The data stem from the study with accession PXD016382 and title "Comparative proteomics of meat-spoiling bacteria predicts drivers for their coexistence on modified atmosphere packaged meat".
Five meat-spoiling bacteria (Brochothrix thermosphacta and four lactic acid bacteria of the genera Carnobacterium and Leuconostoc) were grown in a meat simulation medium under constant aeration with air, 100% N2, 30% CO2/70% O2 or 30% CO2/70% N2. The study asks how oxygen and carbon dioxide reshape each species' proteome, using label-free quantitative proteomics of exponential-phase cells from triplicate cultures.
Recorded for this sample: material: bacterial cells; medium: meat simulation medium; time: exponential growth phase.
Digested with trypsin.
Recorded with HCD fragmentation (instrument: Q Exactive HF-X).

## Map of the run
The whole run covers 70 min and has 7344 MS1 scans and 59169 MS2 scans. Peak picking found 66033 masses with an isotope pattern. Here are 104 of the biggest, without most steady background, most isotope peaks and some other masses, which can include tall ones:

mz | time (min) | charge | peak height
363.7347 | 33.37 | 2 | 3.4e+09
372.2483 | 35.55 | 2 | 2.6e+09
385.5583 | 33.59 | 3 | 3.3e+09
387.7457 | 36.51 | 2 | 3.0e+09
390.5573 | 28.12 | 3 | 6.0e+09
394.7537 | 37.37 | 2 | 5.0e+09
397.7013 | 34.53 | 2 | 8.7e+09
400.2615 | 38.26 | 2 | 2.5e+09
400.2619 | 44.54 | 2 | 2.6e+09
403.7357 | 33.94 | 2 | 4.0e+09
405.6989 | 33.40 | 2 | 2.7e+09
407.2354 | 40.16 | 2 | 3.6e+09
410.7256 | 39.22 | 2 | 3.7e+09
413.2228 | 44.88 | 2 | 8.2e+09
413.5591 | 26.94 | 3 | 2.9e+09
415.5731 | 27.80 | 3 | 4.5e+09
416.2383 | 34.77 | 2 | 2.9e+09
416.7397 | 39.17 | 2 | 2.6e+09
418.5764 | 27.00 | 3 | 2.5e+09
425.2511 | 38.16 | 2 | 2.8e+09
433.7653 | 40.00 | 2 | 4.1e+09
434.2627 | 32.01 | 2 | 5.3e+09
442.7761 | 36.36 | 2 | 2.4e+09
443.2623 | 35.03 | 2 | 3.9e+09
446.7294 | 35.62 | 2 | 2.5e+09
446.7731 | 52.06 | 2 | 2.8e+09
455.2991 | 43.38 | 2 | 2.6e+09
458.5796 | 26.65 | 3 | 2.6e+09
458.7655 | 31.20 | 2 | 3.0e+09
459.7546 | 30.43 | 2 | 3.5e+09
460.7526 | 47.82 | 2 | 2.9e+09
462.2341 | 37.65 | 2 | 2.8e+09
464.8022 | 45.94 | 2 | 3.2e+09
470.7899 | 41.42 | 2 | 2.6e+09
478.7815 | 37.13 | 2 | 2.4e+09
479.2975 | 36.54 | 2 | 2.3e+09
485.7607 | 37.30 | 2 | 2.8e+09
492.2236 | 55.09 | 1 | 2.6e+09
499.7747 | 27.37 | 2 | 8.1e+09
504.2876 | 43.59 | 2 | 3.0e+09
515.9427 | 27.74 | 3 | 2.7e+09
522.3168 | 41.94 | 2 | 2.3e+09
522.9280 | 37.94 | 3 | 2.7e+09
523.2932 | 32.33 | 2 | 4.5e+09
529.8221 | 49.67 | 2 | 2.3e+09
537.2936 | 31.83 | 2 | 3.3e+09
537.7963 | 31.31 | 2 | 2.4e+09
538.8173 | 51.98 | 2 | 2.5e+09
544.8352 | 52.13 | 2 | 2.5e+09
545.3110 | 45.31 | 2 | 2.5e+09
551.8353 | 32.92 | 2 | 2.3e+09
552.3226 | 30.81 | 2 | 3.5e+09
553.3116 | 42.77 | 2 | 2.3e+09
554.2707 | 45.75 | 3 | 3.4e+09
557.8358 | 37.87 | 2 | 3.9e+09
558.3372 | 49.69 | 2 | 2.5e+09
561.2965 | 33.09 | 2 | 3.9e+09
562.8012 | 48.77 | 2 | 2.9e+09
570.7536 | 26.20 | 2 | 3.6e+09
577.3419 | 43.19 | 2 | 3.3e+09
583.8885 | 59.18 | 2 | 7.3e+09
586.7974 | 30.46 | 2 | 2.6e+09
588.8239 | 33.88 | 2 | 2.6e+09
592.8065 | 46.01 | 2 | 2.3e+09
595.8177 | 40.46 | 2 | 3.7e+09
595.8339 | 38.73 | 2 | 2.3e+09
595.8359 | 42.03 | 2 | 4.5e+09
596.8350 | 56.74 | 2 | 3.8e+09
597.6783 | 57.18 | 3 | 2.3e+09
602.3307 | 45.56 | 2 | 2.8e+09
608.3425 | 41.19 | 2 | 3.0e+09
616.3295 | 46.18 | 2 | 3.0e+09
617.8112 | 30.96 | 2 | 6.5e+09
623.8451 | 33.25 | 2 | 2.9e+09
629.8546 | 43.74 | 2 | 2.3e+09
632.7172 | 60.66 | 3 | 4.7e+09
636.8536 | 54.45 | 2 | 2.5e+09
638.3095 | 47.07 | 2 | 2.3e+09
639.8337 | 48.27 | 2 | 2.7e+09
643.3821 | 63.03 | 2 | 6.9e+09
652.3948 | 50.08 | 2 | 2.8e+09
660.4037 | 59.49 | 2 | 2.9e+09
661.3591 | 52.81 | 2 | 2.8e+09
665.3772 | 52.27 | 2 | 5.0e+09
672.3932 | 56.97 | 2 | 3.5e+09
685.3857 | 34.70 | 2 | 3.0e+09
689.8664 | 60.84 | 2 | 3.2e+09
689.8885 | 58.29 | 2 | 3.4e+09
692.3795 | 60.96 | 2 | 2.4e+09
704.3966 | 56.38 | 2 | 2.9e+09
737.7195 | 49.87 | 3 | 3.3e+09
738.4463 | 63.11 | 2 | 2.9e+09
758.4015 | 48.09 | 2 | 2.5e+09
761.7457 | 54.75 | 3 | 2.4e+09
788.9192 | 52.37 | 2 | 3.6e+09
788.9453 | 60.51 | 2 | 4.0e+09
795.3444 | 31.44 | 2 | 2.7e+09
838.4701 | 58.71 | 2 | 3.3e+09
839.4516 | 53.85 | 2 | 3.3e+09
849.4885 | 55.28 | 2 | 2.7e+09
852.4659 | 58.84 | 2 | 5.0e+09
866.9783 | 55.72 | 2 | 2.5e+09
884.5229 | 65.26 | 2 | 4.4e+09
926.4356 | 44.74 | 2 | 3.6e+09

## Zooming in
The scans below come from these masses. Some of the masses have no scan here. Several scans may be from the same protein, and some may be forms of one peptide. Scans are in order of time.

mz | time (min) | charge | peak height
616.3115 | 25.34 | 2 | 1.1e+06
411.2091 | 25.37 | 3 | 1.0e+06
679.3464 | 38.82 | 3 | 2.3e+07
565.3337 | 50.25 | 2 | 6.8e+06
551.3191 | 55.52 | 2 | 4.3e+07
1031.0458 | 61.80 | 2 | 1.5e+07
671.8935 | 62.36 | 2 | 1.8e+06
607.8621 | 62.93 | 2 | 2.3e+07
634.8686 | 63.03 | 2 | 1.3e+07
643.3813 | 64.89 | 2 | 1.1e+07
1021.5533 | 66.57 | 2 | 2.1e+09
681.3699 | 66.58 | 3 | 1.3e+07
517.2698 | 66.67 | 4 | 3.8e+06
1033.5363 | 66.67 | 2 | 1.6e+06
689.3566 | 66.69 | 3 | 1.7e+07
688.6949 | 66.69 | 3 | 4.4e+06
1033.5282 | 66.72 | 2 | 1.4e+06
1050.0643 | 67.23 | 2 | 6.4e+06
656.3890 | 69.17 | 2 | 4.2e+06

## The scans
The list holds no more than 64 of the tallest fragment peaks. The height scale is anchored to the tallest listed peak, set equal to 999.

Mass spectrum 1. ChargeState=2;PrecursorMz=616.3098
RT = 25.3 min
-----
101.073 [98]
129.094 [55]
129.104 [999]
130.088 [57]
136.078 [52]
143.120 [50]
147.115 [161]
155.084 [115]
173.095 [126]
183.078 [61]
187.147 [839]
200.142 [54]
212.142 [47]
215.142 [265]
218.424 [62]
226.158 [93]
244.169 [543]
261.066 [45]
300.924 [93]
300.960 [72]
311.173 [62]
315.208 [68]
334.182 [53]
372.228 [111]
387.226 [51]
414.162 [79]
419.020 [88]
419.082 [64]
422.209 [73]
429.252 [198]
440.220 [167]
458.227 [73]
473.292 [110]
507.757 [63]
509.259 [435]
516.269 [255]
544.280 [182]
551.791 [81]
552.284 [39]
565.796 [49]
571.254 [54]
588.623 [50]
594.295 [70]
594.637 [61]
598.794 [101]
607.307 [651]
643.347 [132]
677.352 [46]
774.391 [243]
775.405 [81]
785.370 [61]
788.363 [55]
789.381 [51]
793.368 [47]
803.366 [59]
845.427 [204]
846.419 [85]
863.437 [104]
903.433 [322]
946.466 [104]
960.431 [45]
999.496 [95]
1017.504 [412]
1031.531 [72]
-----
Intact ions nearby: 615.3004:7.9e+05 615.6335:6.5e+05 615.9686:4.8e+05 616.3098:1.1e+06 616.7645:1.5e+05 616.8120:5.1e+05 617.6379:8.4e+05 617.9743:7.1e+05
Potential peptides:
1. EAKEMVDNAPK - 99%
Source protein: Large ribosomal subunit protein bL12 (rplL, A0A1D2L462)
Peak assignments: 129.10 [y1-H2O+], 130.09 [y1-NH3+], 147.12 [y1+], 173.10 [a2+], 183.08 [b2-H2O+], 226.16 [y2-H2O+], 244.17 [y2+], 311.17 [b3-H2O+], 315.21 [y3+], 429.25 [y4+], 440.22 [b4-H2O+], 458.23 [b4+], 507.76 [y9-NH3++], 516.27 [y9++], 544.28 [y5+], 551.79 [y10++], 571.25 [b5-H2O+], 607.31 [p-H2O++], 643.35 [y6+], 774.39 [y7+], 785.37 [b7-H2O+], 803.37 [b7+], 903.43 [y8+], 1031.53 [y9+]

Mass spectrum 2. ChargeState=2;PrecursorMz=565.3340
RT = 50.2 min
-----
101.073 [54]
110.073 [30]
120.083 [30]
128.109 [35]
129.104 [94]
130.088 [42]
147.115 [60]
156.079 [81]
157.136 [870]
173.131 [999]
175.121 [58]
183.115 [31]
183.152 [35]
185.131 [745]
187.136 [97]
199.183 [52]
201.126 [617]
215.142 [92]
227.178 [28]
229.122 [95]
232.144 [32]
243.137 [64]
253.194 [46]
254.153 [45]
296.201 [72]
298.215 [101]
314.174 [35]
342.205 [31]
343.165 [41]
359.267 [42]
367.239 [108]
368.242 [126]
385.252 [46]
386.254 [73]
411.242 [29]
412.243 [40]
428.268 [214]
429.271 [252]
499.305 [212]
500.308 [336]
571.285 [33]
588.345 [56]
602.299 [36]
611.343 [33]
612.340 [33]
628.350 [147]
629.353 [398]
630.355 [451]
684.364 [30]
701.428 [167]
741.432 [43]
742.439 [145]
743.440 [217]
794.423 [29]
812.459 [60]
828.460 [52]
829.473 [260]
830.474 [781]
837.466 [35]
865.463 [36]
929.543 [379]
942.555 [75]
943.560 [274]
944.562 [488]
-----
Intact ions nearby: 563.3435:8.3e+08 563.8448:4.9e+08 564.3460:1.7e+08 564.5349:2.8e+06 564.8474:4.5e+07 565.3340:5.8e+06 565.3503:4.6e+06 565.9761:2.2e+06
Potential peptides:
1. TVVELNDLVK - 99%
Source protein: Large ribosomal subunit protein bL12 (rplL, A0A1D2L462)
Peak assignments: 129.10 [y1-H2O+], 130.09 [y1-NH3+], 147.12 [y1+], 173.13 [a2+], 183.12 [b2-H2O+], 201.13 [b2+], 342.21 [internal VEL], 343.17 [internal LND], 359.27 [y3+], 588.35 [y5+], 701.43 [y6+], 812.46 [y7-H2O+], 830.47 [y7+], 929.54 [y8+]

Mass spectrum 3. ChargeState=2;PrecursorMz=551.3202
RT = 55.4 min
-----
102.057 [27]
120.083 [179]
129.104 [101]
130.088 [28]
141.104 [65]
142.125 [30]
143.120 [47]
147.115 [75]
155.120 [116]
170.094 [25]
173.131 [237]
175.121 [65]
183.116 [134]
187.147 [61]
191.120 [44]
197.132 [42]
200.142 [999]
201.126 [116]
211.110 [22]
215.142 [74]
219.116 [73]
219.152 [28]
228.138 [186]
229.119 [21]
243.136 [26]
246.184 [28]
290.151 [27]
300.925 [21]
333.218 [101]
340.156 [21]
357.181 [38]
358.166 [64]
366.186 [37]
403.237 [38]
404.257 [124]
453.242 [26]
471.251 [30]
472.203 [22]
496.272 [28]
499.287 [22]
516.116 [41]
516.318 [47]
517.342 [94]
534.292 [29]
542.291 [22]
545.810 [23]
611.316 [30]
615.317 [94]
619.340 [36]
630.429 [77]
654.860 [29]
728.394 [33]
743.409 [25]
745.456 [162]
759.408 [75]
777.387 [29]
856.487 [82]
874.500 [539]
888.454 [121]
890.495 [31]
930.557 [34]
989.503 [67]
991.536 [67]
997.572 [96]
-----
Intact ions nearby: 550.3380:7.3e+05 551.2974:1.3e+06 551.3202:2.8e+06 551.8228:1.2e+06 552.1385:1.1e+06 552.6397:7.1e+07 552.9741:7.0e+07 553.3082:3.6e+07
Potential peptides:
1. NIEDIIASVK - 99%
Source protein: Large ribosomal subunit protein bL12 (rplL, A0A1D2L462)
Peak assignments: 102.06 [E immonium], 129.10 [y1-H2O+], 130.09 [y1-NH3+], 147.12 [y1+], 200.14 [a2+], 201.13 [internal DI-CO], 211.11 [b2-NH3+], 215.14 [internal IE-CO], 228.14 [b2+], 229.12 [internal DI], 243.14 [internal IE], 246.18 [y2+], 333.22 [y3+], 340.16 [b3-NH3+], 357.18 [b3+], 358.17 [internal IED], 404.26 [y4+], 471.25 [internal IEDI], 517.34 [y5+], 630.43 [y6+], 745.46 [y7+], 856.49 [y8-H2O+], 874.50 [y8+]

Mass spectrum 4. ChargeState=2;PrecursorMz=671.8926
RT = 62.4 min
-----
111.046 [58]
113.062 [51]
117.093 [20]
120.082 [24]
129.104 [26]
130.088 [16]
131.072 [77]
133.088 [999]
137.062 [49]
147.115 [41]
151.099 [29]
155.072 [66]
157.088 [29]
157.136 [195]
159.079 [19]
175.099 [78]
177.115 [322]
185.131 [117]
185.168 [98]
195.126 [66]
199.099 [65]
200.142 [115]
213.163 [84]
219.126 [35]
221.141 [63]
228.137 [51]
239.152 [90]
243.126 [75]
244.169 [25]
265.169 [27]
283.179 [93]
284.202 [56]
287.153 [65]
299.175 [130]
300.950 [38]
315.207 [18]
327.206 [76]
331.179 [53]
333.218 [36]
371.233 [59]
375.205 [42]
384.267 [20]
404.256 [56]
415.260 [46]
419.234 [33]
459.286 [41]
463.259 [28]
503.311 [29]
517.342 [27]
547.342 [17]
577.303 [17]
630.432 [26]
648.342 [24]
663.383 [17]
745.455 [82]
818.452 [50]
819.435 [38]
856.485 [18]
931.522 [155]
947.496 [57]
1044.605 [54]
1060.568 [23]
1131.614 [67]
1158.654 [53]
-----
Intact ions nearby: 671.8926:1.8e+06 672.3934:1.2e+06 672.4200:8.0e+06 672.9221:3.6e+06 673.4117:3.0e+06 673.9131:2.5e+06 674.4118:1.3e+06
Compared with scan 3, this peptide measures about 241.14 Da heavier. Recurring here: that scan's y1+, y3+, y4+, y5+, y6+ and y7+.
Potential peptides:
1. ALNIE(cam)DIIASVK - 75%
2. none of these - 25%
Source protein: Large ribosomal subunit protein bL12 (rplL, A0A1D2L462), if the peptide is right
Peak assignments: 129.10 [y1-H2O+], 130.09 [y1-NH3+], 147.12 [y1+], 157.14 [a2+], 185.13 [b2+], 299.18 [b3+], 315.21 [y3-H2O+], 333.22 [y3+], 371.23 [internal IASV], 404.26 [y4+], 517.34 [y5+], 630.43 [y6+], 663.38 [p-NH3++], 745.46 [y7+], 931.52 [y8+], 1044.61 [y9+], 1158.65 [y10+]

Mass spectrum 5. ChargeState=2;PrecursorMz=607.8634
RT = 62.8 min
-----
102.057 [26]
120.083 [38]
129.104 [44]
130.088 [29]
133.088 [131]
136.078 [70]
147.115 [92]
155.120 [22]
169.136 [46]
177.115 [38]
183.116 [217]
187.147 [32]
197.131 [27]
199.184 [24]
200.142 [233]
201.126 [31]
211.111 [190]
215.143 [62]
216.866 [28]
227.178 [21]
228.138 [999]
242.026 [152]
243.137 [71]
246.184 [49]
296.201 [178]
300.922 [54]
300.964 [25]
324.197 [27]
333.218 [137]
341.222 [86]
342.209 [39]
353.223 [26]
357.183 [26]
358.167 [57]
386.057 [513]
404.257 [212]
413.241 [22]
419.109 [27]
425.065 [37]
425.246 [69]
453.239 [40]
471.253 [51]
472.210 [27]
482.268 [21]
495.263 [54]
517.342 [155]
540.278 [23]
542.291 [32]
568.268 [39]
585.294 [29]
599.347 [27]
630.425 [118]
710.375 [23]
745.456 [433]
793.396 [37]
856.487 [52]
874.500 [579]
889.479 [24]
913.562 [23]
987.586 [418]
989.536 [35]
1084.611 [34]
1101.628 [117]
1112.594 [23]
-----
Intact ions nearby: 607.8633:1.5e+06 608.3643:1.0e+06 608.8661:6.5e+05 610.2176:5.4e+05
Compared with scan 3, the neutral mass is about 113.09 Da heavier. The peaks in common include scan 3's y1+, y2+, y3+, y4+, y5+, y6+, y7+ and y8+. Shifted by that mass: scan 3's b2+ to 341.22 (b3+ here).
Potential peptides:
1. LNIEDIIASVK - 99%
Source protein: Large ribosomal subunit protein bL12 (rplL, A0A1D2L462)
Peak assignments: 102.06 [E immonium], 129.10 [y1-H2O+], 130.09 [y1-NH3+], 147.12 [y1+], 199.18 [internal II-CO], 200.14 [a2+], 211.11 [b2-NH3+], 215.14 [internal IE-CO], 227.18 [internal II], 228.14 [b2+], 243.14 [internal IE], 246.18 [y2+], 324.20 [b3-NH3+], 333.22 [y3+], 341.22 [b3+], 342.21 [internal DII], 357.18 [internal NIE], 358.17 [internal IED], 404.26 [y4+], 453.24 [b4-NH3+], 471.25 [internal IEDI], 472.21 [internal NIED], 517.34 [y5+], 568.27 [b5-NH3+], 585.29 [b5+], 599.35 [p-NH3++], 630.43 [y6+], 745.46 [y7+], 856.49 [y8-H2O+], 874.50 [y8+], 987.59 [y9+], 1084.61 [y10-NH3+], 1101.63 [y10+]

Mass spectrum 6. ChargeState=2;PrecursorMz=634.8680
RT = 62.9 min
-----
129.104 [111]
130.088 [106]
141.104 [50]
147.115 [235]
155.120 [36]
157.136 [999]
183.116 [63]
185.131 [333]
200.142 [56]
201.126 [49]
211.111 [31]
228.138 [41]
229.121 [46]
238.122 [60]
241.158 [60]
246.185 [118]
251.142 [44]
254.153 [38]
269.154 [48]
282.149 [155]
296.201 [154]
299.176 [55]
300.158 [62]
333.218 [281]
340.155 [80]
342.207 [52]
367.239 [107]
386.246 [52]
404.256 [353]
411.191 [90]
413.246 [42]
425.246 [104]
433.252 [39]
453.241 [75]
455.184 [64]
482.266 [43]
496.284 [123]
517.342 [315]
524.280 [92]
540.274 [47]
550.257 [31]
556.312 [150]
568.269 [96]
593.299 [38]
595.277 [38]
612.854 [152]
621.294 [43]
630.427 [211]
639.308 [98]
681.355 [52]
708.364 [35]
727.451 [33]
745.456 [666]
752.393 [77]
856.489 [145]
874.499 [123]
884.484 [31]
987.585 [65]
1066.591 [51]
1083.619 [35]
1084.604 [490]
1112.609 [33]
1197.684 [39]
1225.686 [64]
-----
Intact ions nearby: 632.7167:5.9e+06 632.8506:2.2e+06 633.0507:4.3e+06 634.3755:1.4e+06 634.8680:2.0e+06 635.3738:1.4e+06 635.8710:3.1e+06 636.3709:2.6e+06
Against scan 5, the neutral mass is about 54.01 Da heavier. Recurring here: that scan's y2+, y3+, y4+, y5+, y6+, y7+, y8+ and y9+. Shifted by that mass: scan 5's b2+ to 282.15 (b3+ here), b5+ to 639.31 (b6+ here).
Potential peptides:
1. ALN(-nh3)IEDIIASVK - 75%
2. none of these - 25%
Source protein: Large ribosomal subunit protein bL12 (rplL, A0A1D2L462), if the peptide is right
Peak assignments: 129.10 [y1-H2O+], 130.09 [y1-NH3+], 147.12 [y1+], 157.14 [a2+], 183.12 [internal LN(-nh3)-CO], 185.13 [b2+], 201.13 [internal DI-CO], 211.11 [internal LN(-nh3)], 229.12 [internal DI], 246.19 [y2+], 254.15 [a3+], 282.15 [b3+], 333.22 [y3+], 340.16 [internal N(-nh3)IE], 342.21 [internal DII], 386.25 [y4-H2O+], 404.26 [y4+], 413.25 [internal DIIA], 453.24 [internal LN(-nh3)IE], 455.18 [internal N(-nh3)IED], 496.28 [a5+], 517.34 [y5+], 524.28 [b5+], 621.29 [b6-H2O+], 630.43 [y6+], 639.31 [b6+], 727.45 [y7-H2O+], 745.46 [y7+], 752.39 [b7+], 856.49 [y8-H2O+], 874.50 [y8+], 987.59 [y9+], 1066.59 [y10-H2O+], 1084.60 [y10+], 1197.68 [y11+]

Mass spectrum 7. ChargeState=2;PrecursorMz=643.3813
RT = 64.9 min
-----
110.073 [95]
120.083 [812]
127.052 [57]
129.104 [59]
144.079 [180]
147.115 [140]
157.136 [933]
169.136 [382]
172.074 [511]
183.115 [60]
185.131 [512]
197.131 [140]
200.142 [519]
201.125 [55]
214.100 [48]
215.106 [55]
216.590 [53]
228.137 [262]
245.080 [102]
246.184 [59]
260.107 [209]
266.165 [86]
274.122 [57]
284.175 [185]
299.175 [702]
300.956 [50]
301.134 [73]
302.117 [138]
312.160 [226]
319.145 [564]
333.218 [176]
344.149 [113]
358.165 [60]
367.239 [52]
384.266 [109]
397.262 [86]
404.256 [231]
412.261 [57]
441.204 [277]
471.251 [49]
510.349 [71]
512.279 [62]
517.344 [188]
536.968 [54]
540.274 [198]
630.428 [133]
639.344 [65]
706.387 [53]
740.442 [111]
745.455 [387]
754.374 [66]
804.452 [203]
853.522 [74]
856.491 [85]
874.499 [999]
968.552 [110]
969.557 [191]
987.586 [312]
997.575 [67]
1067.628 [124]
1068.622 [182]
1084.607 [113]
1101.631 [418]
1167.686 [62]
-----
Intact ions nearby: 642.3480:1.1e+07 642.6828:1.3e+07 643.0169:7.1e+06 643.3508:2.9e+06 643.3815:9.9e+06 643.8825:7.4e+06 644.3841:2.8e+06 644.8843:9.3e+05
Compared with scan 5, the neutral mass is about 71.04 Da heavier. Recurring here: scan 5's y3+, y4+, y5+, y6+, y7+, y8+, y9+ and y10+. Shifted by that mass: scan 5's b2+ to 299.18 (b3+ here), b3+ to 412.26 (b4+ here).
Potential peptides:
1. ALNIEDIIASVK - 99%
Source protein: Large ribosomal subunit protein bL12 (rplL, A0A1D2L462)
Peak assignments: 129.10 [y1-H2O+], 147.12 [y1+], 157.14 [a2+], 185.13 [b2+], 200.14 [internal LN-CO], 228.14 [internal LN], 245.08 [internal ED], 246.18 [y2+], 299.18 [b3+], 333.22 [y3+], 358.17 [internal IED], 384.27 [a4+], 404.26 [y4+], 412.26 [b4+], 471.25 [internal IEDI], 517.34 [y5+], 630.43 [y6+], 745.46 [y7+], 856.49 [y8-H2O+], 874.50 [y8+], 987.59 [y9+], 1084.61 [y10-NH3+], 1101.63 [y10+]
Probable co-eluting peptide: NGFPVDEVVDLTEILHK, 3+, precursor 642.35. Ions: 172.07 [b2+], 284.18 [y2+], 319.15 [b3+], 397.26 [y3+], 510.35 [y4+], 740.44 [y6+], 853.52 [y7+], 968.55 [y8+], 1067.63 [y9+]

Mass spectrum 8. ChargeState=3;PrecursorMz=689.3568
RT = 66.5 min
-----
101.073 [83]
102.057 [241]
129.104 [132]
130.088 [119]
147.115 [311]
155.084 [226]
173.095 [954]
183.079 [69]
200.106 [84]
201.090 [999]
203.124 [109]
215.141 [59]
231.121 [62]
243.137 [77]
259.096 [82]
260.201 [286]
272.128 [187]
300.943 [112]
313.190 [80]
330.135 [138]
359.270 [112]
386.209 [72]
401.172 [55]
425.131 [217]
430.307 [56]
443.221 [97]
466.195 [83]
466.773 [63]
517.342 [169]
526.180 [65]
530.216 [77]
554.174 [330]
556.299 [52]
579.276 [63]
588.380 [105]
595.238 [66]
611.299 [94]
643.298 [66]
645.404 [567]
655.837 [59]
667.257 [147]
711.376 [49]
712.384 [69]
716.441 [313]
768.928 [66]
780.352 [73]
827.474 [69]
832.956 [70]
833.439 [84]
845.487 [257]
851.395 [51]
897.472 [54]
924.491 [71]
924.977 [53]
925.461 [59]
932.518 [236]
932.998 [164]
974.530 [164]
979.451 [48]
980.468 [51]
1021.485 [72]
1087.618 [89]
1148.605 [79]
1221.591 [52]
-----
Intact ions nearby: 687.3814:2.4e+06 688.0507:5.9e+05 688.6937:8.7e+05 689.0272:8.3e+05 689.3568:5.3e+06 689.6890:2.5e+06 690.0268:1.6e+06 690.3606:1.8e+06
Potential peptides: no confident match

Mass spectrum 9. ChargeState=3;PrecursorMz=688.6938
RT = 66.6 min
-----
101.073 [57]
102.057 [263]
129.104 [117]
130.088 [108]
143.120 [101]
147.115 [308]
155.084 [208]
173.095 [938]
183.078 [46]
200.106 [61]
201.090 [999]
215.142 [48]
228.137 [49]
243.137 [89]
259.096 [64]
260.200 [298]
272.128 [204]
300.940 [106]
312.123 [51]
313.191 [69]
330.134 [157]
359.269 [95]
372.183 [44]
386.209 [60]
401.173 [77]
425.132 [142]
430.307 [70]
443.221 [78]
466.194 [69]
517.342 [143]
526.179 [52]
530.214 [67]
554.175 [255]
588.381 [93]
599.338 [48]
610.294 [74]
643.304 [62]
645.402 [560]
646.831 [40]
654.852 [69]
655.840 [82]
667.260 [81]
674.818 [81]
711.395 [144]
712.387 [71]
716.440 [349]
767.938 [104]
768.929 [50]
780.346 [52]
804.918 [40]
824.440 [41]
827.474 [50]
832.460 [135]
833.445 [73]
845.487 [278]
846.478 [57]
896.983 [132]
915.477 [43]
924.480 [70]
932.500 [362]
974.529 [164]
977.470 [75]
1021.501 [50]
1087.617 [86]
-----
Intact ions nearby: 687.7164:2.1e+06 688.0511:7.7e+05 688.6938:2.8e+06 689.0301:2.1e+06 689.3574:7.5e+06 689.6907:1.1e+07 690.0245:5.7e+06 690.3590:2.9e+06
Potential peptides: none found

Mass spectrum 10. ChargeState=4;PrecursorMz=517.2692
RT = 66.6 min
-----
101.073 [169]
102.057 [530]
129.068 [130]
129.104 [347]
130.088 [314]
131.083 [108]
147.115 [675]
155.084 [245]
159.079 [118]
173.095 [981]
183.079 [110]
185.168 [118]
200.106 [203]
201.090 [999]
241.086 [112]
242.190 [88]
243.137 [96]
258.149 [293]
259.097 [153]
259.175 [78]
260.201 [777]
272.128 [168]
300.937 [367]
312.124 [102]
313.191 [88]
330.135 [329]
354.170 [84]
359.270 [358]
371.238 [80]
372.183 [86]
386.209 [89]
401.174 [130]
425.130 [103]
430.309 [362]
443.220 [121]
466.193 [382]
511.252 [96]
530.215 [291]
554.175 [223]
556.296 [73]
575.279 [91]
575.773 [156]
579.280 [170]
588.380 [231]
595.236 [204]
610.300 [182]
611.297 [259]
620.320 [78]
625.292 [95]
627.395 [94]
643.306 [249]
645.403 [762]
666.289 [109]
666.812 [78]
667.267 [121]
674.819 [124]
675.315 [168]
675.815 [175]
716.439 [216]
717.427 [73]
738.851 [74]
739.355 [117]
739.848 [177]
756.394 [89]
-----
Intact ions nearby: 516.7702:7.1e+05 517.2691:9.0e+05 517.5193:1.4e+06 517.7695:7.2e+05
Potential peptides:
1. AEAEEILAQLEEAGASAVIK + an aluminium ion in place of three protons (+23.958 Da) (site open) - 90%
Source protein: Large ribosomal subunit protein bL12 (rplL, A0A1D2L462)
Peak assignments: 101.07 [Q immonium], 102.06 [E immonium], 129.07 [internal AG], 129.10 [y1-H2O+], 130.09 [y1-NH3+], 131.08 [internal AS-CO], 147.12 [y1+], 159.08 [internal AS], 173.10 [a2+], 183.08 [b2-H2O+], 200.11 [internal AQ], 201.09 [b2+], 241.09 [internal EE-H2O], 242.19 [y2-H2O+], 243.14 [internal EI], 258.15 [internal SAV], 259.10 [internal EE], 259.18 [y5++], 260.20 [y2+], 272.13 [b3+], 312.12 [internal EAE-H2O], 313.19 [internal LAQ], 330.14 [internal EAE], 354.17 [internal EEI-H2O], 359.27 [y3+], 372.18 [internal EEI], 401.17 [b4+], 430.31 [y4+], 443.22 [internal AEEI], 466.19 [internal AQLE(al)], 530.22 [b5+], 556.30 [y11++], 588.38 [y6+], 620.32 [y12++], 625.29 [b6-H2O+], 627.40 [y7-H2O+], 643.31 [b6+], 645.40 [y7+], 716.44 [y8+], 756.39 [b7+]

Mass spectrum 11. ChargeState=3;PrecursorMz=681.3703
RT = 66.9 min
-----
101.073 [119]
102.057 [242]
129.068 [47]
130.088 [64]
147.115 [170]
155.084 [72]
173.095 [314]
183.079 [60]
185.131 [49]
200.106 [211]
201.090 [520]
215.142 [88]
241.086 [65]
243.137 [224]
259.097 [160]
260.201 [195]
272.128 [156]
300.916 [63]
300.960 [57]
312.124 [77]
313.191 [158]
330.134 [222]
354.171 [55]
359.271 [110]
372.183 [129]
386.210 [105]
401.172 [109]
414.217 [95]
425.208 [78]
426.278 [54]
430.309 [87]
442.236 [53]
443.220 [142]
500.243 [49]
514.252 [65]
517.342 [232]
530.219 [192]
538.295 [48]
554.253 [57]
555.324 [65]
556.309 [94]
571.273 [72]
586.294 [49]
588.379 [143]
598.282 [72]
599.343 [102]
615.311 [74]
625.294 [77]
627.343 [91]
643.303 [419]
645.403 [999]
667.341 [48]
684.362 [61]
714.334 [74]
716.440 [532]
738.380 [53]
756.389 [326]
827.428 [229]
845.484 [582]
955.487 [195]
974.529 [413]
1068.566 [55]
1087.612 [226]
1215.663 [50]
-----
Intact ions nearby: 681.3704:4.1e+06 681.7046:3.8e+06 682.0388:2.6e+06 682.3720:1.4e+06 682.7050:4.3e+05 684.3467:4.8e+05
Compared with scan 10, this peptide measures about 23.96 Da lighter. Shared peaks include scan 10's b7+, y1+, y2+, y3+, y4+, y6+, y7+ and y8+.
Potential peptides:
1. AEAEEILAQLEEAGASAVIK - 99%
Source protein: Large ribosomal subunit protein bL12 (rplL, A0A1D2L462)
Peak assignments: 101.07 [Q immonium], 102.06 [E immonium], 129.07 [internal AG], 130.09 [y1-NH3+], 147.12 [y1+], 173.10 [a2+], 183.08 [b2-H2O+], 185.13 [internal LA], 200.11 [internal AQ], 201.09 [b2+], 215.14 [internal EI-CO], 241.09 [internal EE-H2O], 243.14 [internal EI], 259.10 [internal EE], 260.20 [y2+], 272.13 [b3+], 312.12 [internal EAE-H2O], 313.19 [internal LAQ], 330.13 [internal EAE], 354.17 [internal EEI-H2O], 359.27 [y3+], 372.18 [internal EEI], 401.17 [b4+], 426.28 [internal ILAQ], 430.31 [y4+], 442.24 [internal AQLE], 443.22 [internal AEEI], 500.24 [internal QLEE], 517.34 [y5+], 530.22 [b5+], 588.38 [y6+], 615.31 [a6+], 625.29 [b6-H2O+], 643.30 [b6+], 645.40 [y7+], 716.44 [y8+], 738.38 [b7-H2O+], 756.39 [b7+], 827.43 [b8+], 845.48 [y9+], 955.49 [b9+], 974.53 [y10+], 1068.57 [b10+], 1087.61 [y11+]

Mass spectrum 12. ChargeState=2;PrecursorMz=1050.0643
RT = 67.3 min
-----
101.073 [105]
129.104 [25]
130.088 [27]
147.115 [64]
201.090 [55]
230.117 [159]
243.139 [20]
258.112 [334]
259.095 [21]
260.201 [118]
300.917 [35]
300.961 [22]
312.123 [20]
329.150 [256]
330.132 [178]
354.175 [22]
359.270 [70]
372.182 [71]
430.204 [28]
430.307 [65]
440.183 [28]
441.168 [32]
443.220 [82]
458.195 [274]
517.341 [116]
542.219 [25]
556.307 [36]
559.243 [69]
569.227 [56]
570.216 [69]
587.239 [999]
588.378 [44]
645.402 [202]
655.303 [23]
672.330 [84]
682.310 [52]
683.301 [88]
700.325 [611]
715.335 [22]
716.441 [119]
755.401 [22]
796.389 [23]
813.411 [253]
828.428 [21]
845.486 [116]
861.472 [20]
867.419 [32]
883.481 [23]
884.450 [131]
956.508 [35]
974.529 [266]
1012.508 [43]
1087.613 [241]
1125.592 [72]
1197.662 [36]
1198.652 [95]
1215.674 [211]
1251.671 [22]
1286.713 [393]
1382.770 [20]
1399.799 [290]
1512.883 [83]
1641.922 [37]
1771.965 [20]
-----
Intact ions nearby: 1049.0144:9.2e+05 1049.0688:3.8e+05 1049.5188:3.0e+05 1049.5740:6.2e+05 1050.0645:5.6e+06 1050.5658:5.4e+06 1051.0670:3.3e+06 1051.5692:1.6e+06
Potential peptides:
1. AE(cam)AEEILAQLEEAGASAVIK - 40%
2. (cam)-AEAEEILAQLEEAGASAVIK - 20%
3. none of these - 40%
Same sequence; the site is what is uncertain.
Source protein: Large ribosomal subunit protein bL12 (rplL, A0A1D2L462), if the peptide is right
Peak assignments for the leading candidate: 101.07 [Q immonium], 129.10 [y1-H2O+], 130.09 [y1-NH3+], 147.12 [y1+], 201.09 [internal AE], 230.12 [a2+], 243.14 [internal EI], 258.11 [b2+], 259.10 [internal EE], 260.20 [y2+], 312.12 [internal AEE-H2O], 329.15 [b3+], 330.13 [internal AEE], 359.27 [y3+], 372.18 [internal EEI], 430.31 [y4+], 440.18 [b4-H2O+], 443.22 [internal AEEI], 458.20 [b4+], 517.34 [y5+], 559.24 [a5+], 569.23 [b5-H2O+], 587.24 [b5+], 588.38 [y6+], 645.40 [y7+], 672.33 [a6+], 682.31 [b6-H2O+], 700.33 [b6+], 716.44 [y8+], 813.41 [b7+], 845.49 [y9+], 884.45 [b8+], 974.53 [y10+], 1012.51 [b9+], 1087.61 [y11+], 1125.59 [b10+], 1197.66 [y12-H2O+], 1198.65 [y12-NH3+], 1215.67 [y12+], 1286.71 [y13+], 1382.77 [y14-NH3+], 1399.80 [y14+], 1512.88 [y15+], 1641.92 [y16+]

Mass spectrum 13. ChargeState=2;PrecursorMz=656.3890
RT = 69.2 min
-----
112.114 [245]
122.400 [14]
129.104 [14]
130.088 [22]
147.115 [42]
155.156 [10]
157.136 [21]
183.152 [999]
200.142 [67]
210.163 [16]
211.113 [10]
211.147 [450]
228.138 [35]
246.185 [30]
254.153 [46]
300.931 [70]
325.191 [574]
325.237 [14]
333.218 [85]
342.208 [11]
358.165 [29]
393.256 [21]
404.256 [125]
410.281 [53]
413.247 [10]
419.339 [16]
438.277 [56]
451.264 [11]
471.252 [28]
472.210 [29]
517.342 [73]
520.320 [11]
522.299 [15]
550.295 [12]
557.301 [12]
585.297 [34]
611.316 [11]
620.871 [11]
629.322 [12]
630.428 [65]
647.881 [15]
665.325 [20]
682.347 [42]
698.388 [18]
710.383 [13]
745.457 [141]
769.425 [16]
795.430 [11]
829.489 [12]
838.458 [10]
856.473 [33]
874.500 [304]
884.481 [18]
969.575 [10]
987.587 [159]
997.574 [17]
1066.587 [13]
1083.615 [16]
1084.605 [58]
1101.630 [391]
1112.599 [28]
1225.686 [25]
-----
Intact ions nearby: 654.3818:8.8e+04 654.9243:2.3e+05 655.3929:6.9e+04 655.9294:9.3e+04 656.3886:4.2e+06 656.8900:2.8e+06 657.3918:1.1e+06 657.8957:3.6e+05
Potential peptides:
1. (+26)-ALNIEDIIASVK - 40%
2. none of these - 60%
Source protein: Large ribosomal subunit protein bL12 (rplL, A0A1D2L462), if the peptide is right
Peak assignments: 129.10 [y1-H2O+], 130.09 [y1-NH3+], 147.12 [y1+], 183.15 [a2+], 200.14 [internal LN-CO], 211.15 [b2+], 228.14 [internal LN], 246.19 [y2+], 325.19 [b3+], 333.22 [y3+], 342.21 [internal DII], 358.17 [internal IED], 404.26 [y4+], 410.28 [a4+], 413.25 [internal DIIA], 438.28 [b4+], 471.25 [internal IEDI], 472.21 [internal NIED], 517.34 [y5+], 550.30 [b5-NH3+], 630.43 [y6+], 647.88 [p-NH3++], 665.33 [b6-NH3+], 682.35 [b6+], 745.46 [y7+], 795.43 [b7+], 874.50 [y8+], 969.58 [y9-H2O+], 987.59 [y9+], 1066.59 [b10+], 1083.62 [y10-H2O+], 1084.61 [y10-NH3+], 1101.63 [y10+]

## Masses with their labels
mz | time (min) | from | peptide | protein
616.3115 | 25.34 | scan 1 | EAKEMVDNAPK | rplL
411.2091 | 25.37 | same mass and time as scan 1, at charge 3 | EAKEMVDNAPK | rplL
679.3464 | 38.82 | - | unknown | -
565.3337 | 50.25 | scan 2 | TVVELNDLVK | rplL
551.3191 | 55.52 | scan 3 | NIEDIIASVK | rplL
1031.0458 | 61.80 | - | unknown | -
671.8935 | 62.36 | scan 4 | ALNIE(cam)DIIASVK (uncertain) | rplL, if the peptide is right
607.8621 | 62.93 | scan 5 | LNIEDIIASVK | rplL
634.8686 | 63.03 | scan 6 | ALN(-nh3)IEDIIASVK (uncertain) | rplL, if the peptide is right
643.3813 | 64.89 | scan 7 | ALNIEDIIASVK | rplL
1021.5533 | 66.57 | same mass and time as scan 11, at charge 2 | AEAEEILAQLEEAGASAVIK | rplL
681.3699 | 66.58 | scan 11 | AEAEEILAQLEEAGASAVIK | rplL
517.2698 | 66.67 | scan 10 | AEAEEILAQLEEAGASAVIK with an aluminium ion in place of three protons (+23.958 Da) (unlocalised) | rplL
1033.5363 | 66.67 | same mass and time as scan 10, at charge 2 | AEAEEILAQLEEAGASAVIK plus an aluminium ion in place of three protons (+23.958 Da), site not determined | rplL
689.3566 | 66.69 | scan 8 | unknown | -
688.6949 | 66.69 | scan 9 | unknown | -
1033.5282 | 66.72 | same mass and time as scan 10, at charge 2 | AEAEEILAQLEEAGASAVIK plus an aluminium ion in place of three protons (+23.958 Da), site not determined | rplL
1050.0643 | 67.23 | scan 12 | AE(cam)AEEILAQLEEAGASAVIK (only a guess) | rplL, if the peptide is right
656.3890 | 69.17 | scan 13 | (+26)-ALNIEDIIASVK (only a guess) | rplL, if the peptide is right

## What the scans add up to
- Scans 1, 2, 3, 5, 7, 10 and 11: 6 peptides of Large ribosomal subunit protein bL12 (rplL, A0A1D2L462). These scans cover residues 2-13, 16-25, 82-92 and 101-120 of its 120 residues. Scans 4, 6, 12 and 13 may belong here too.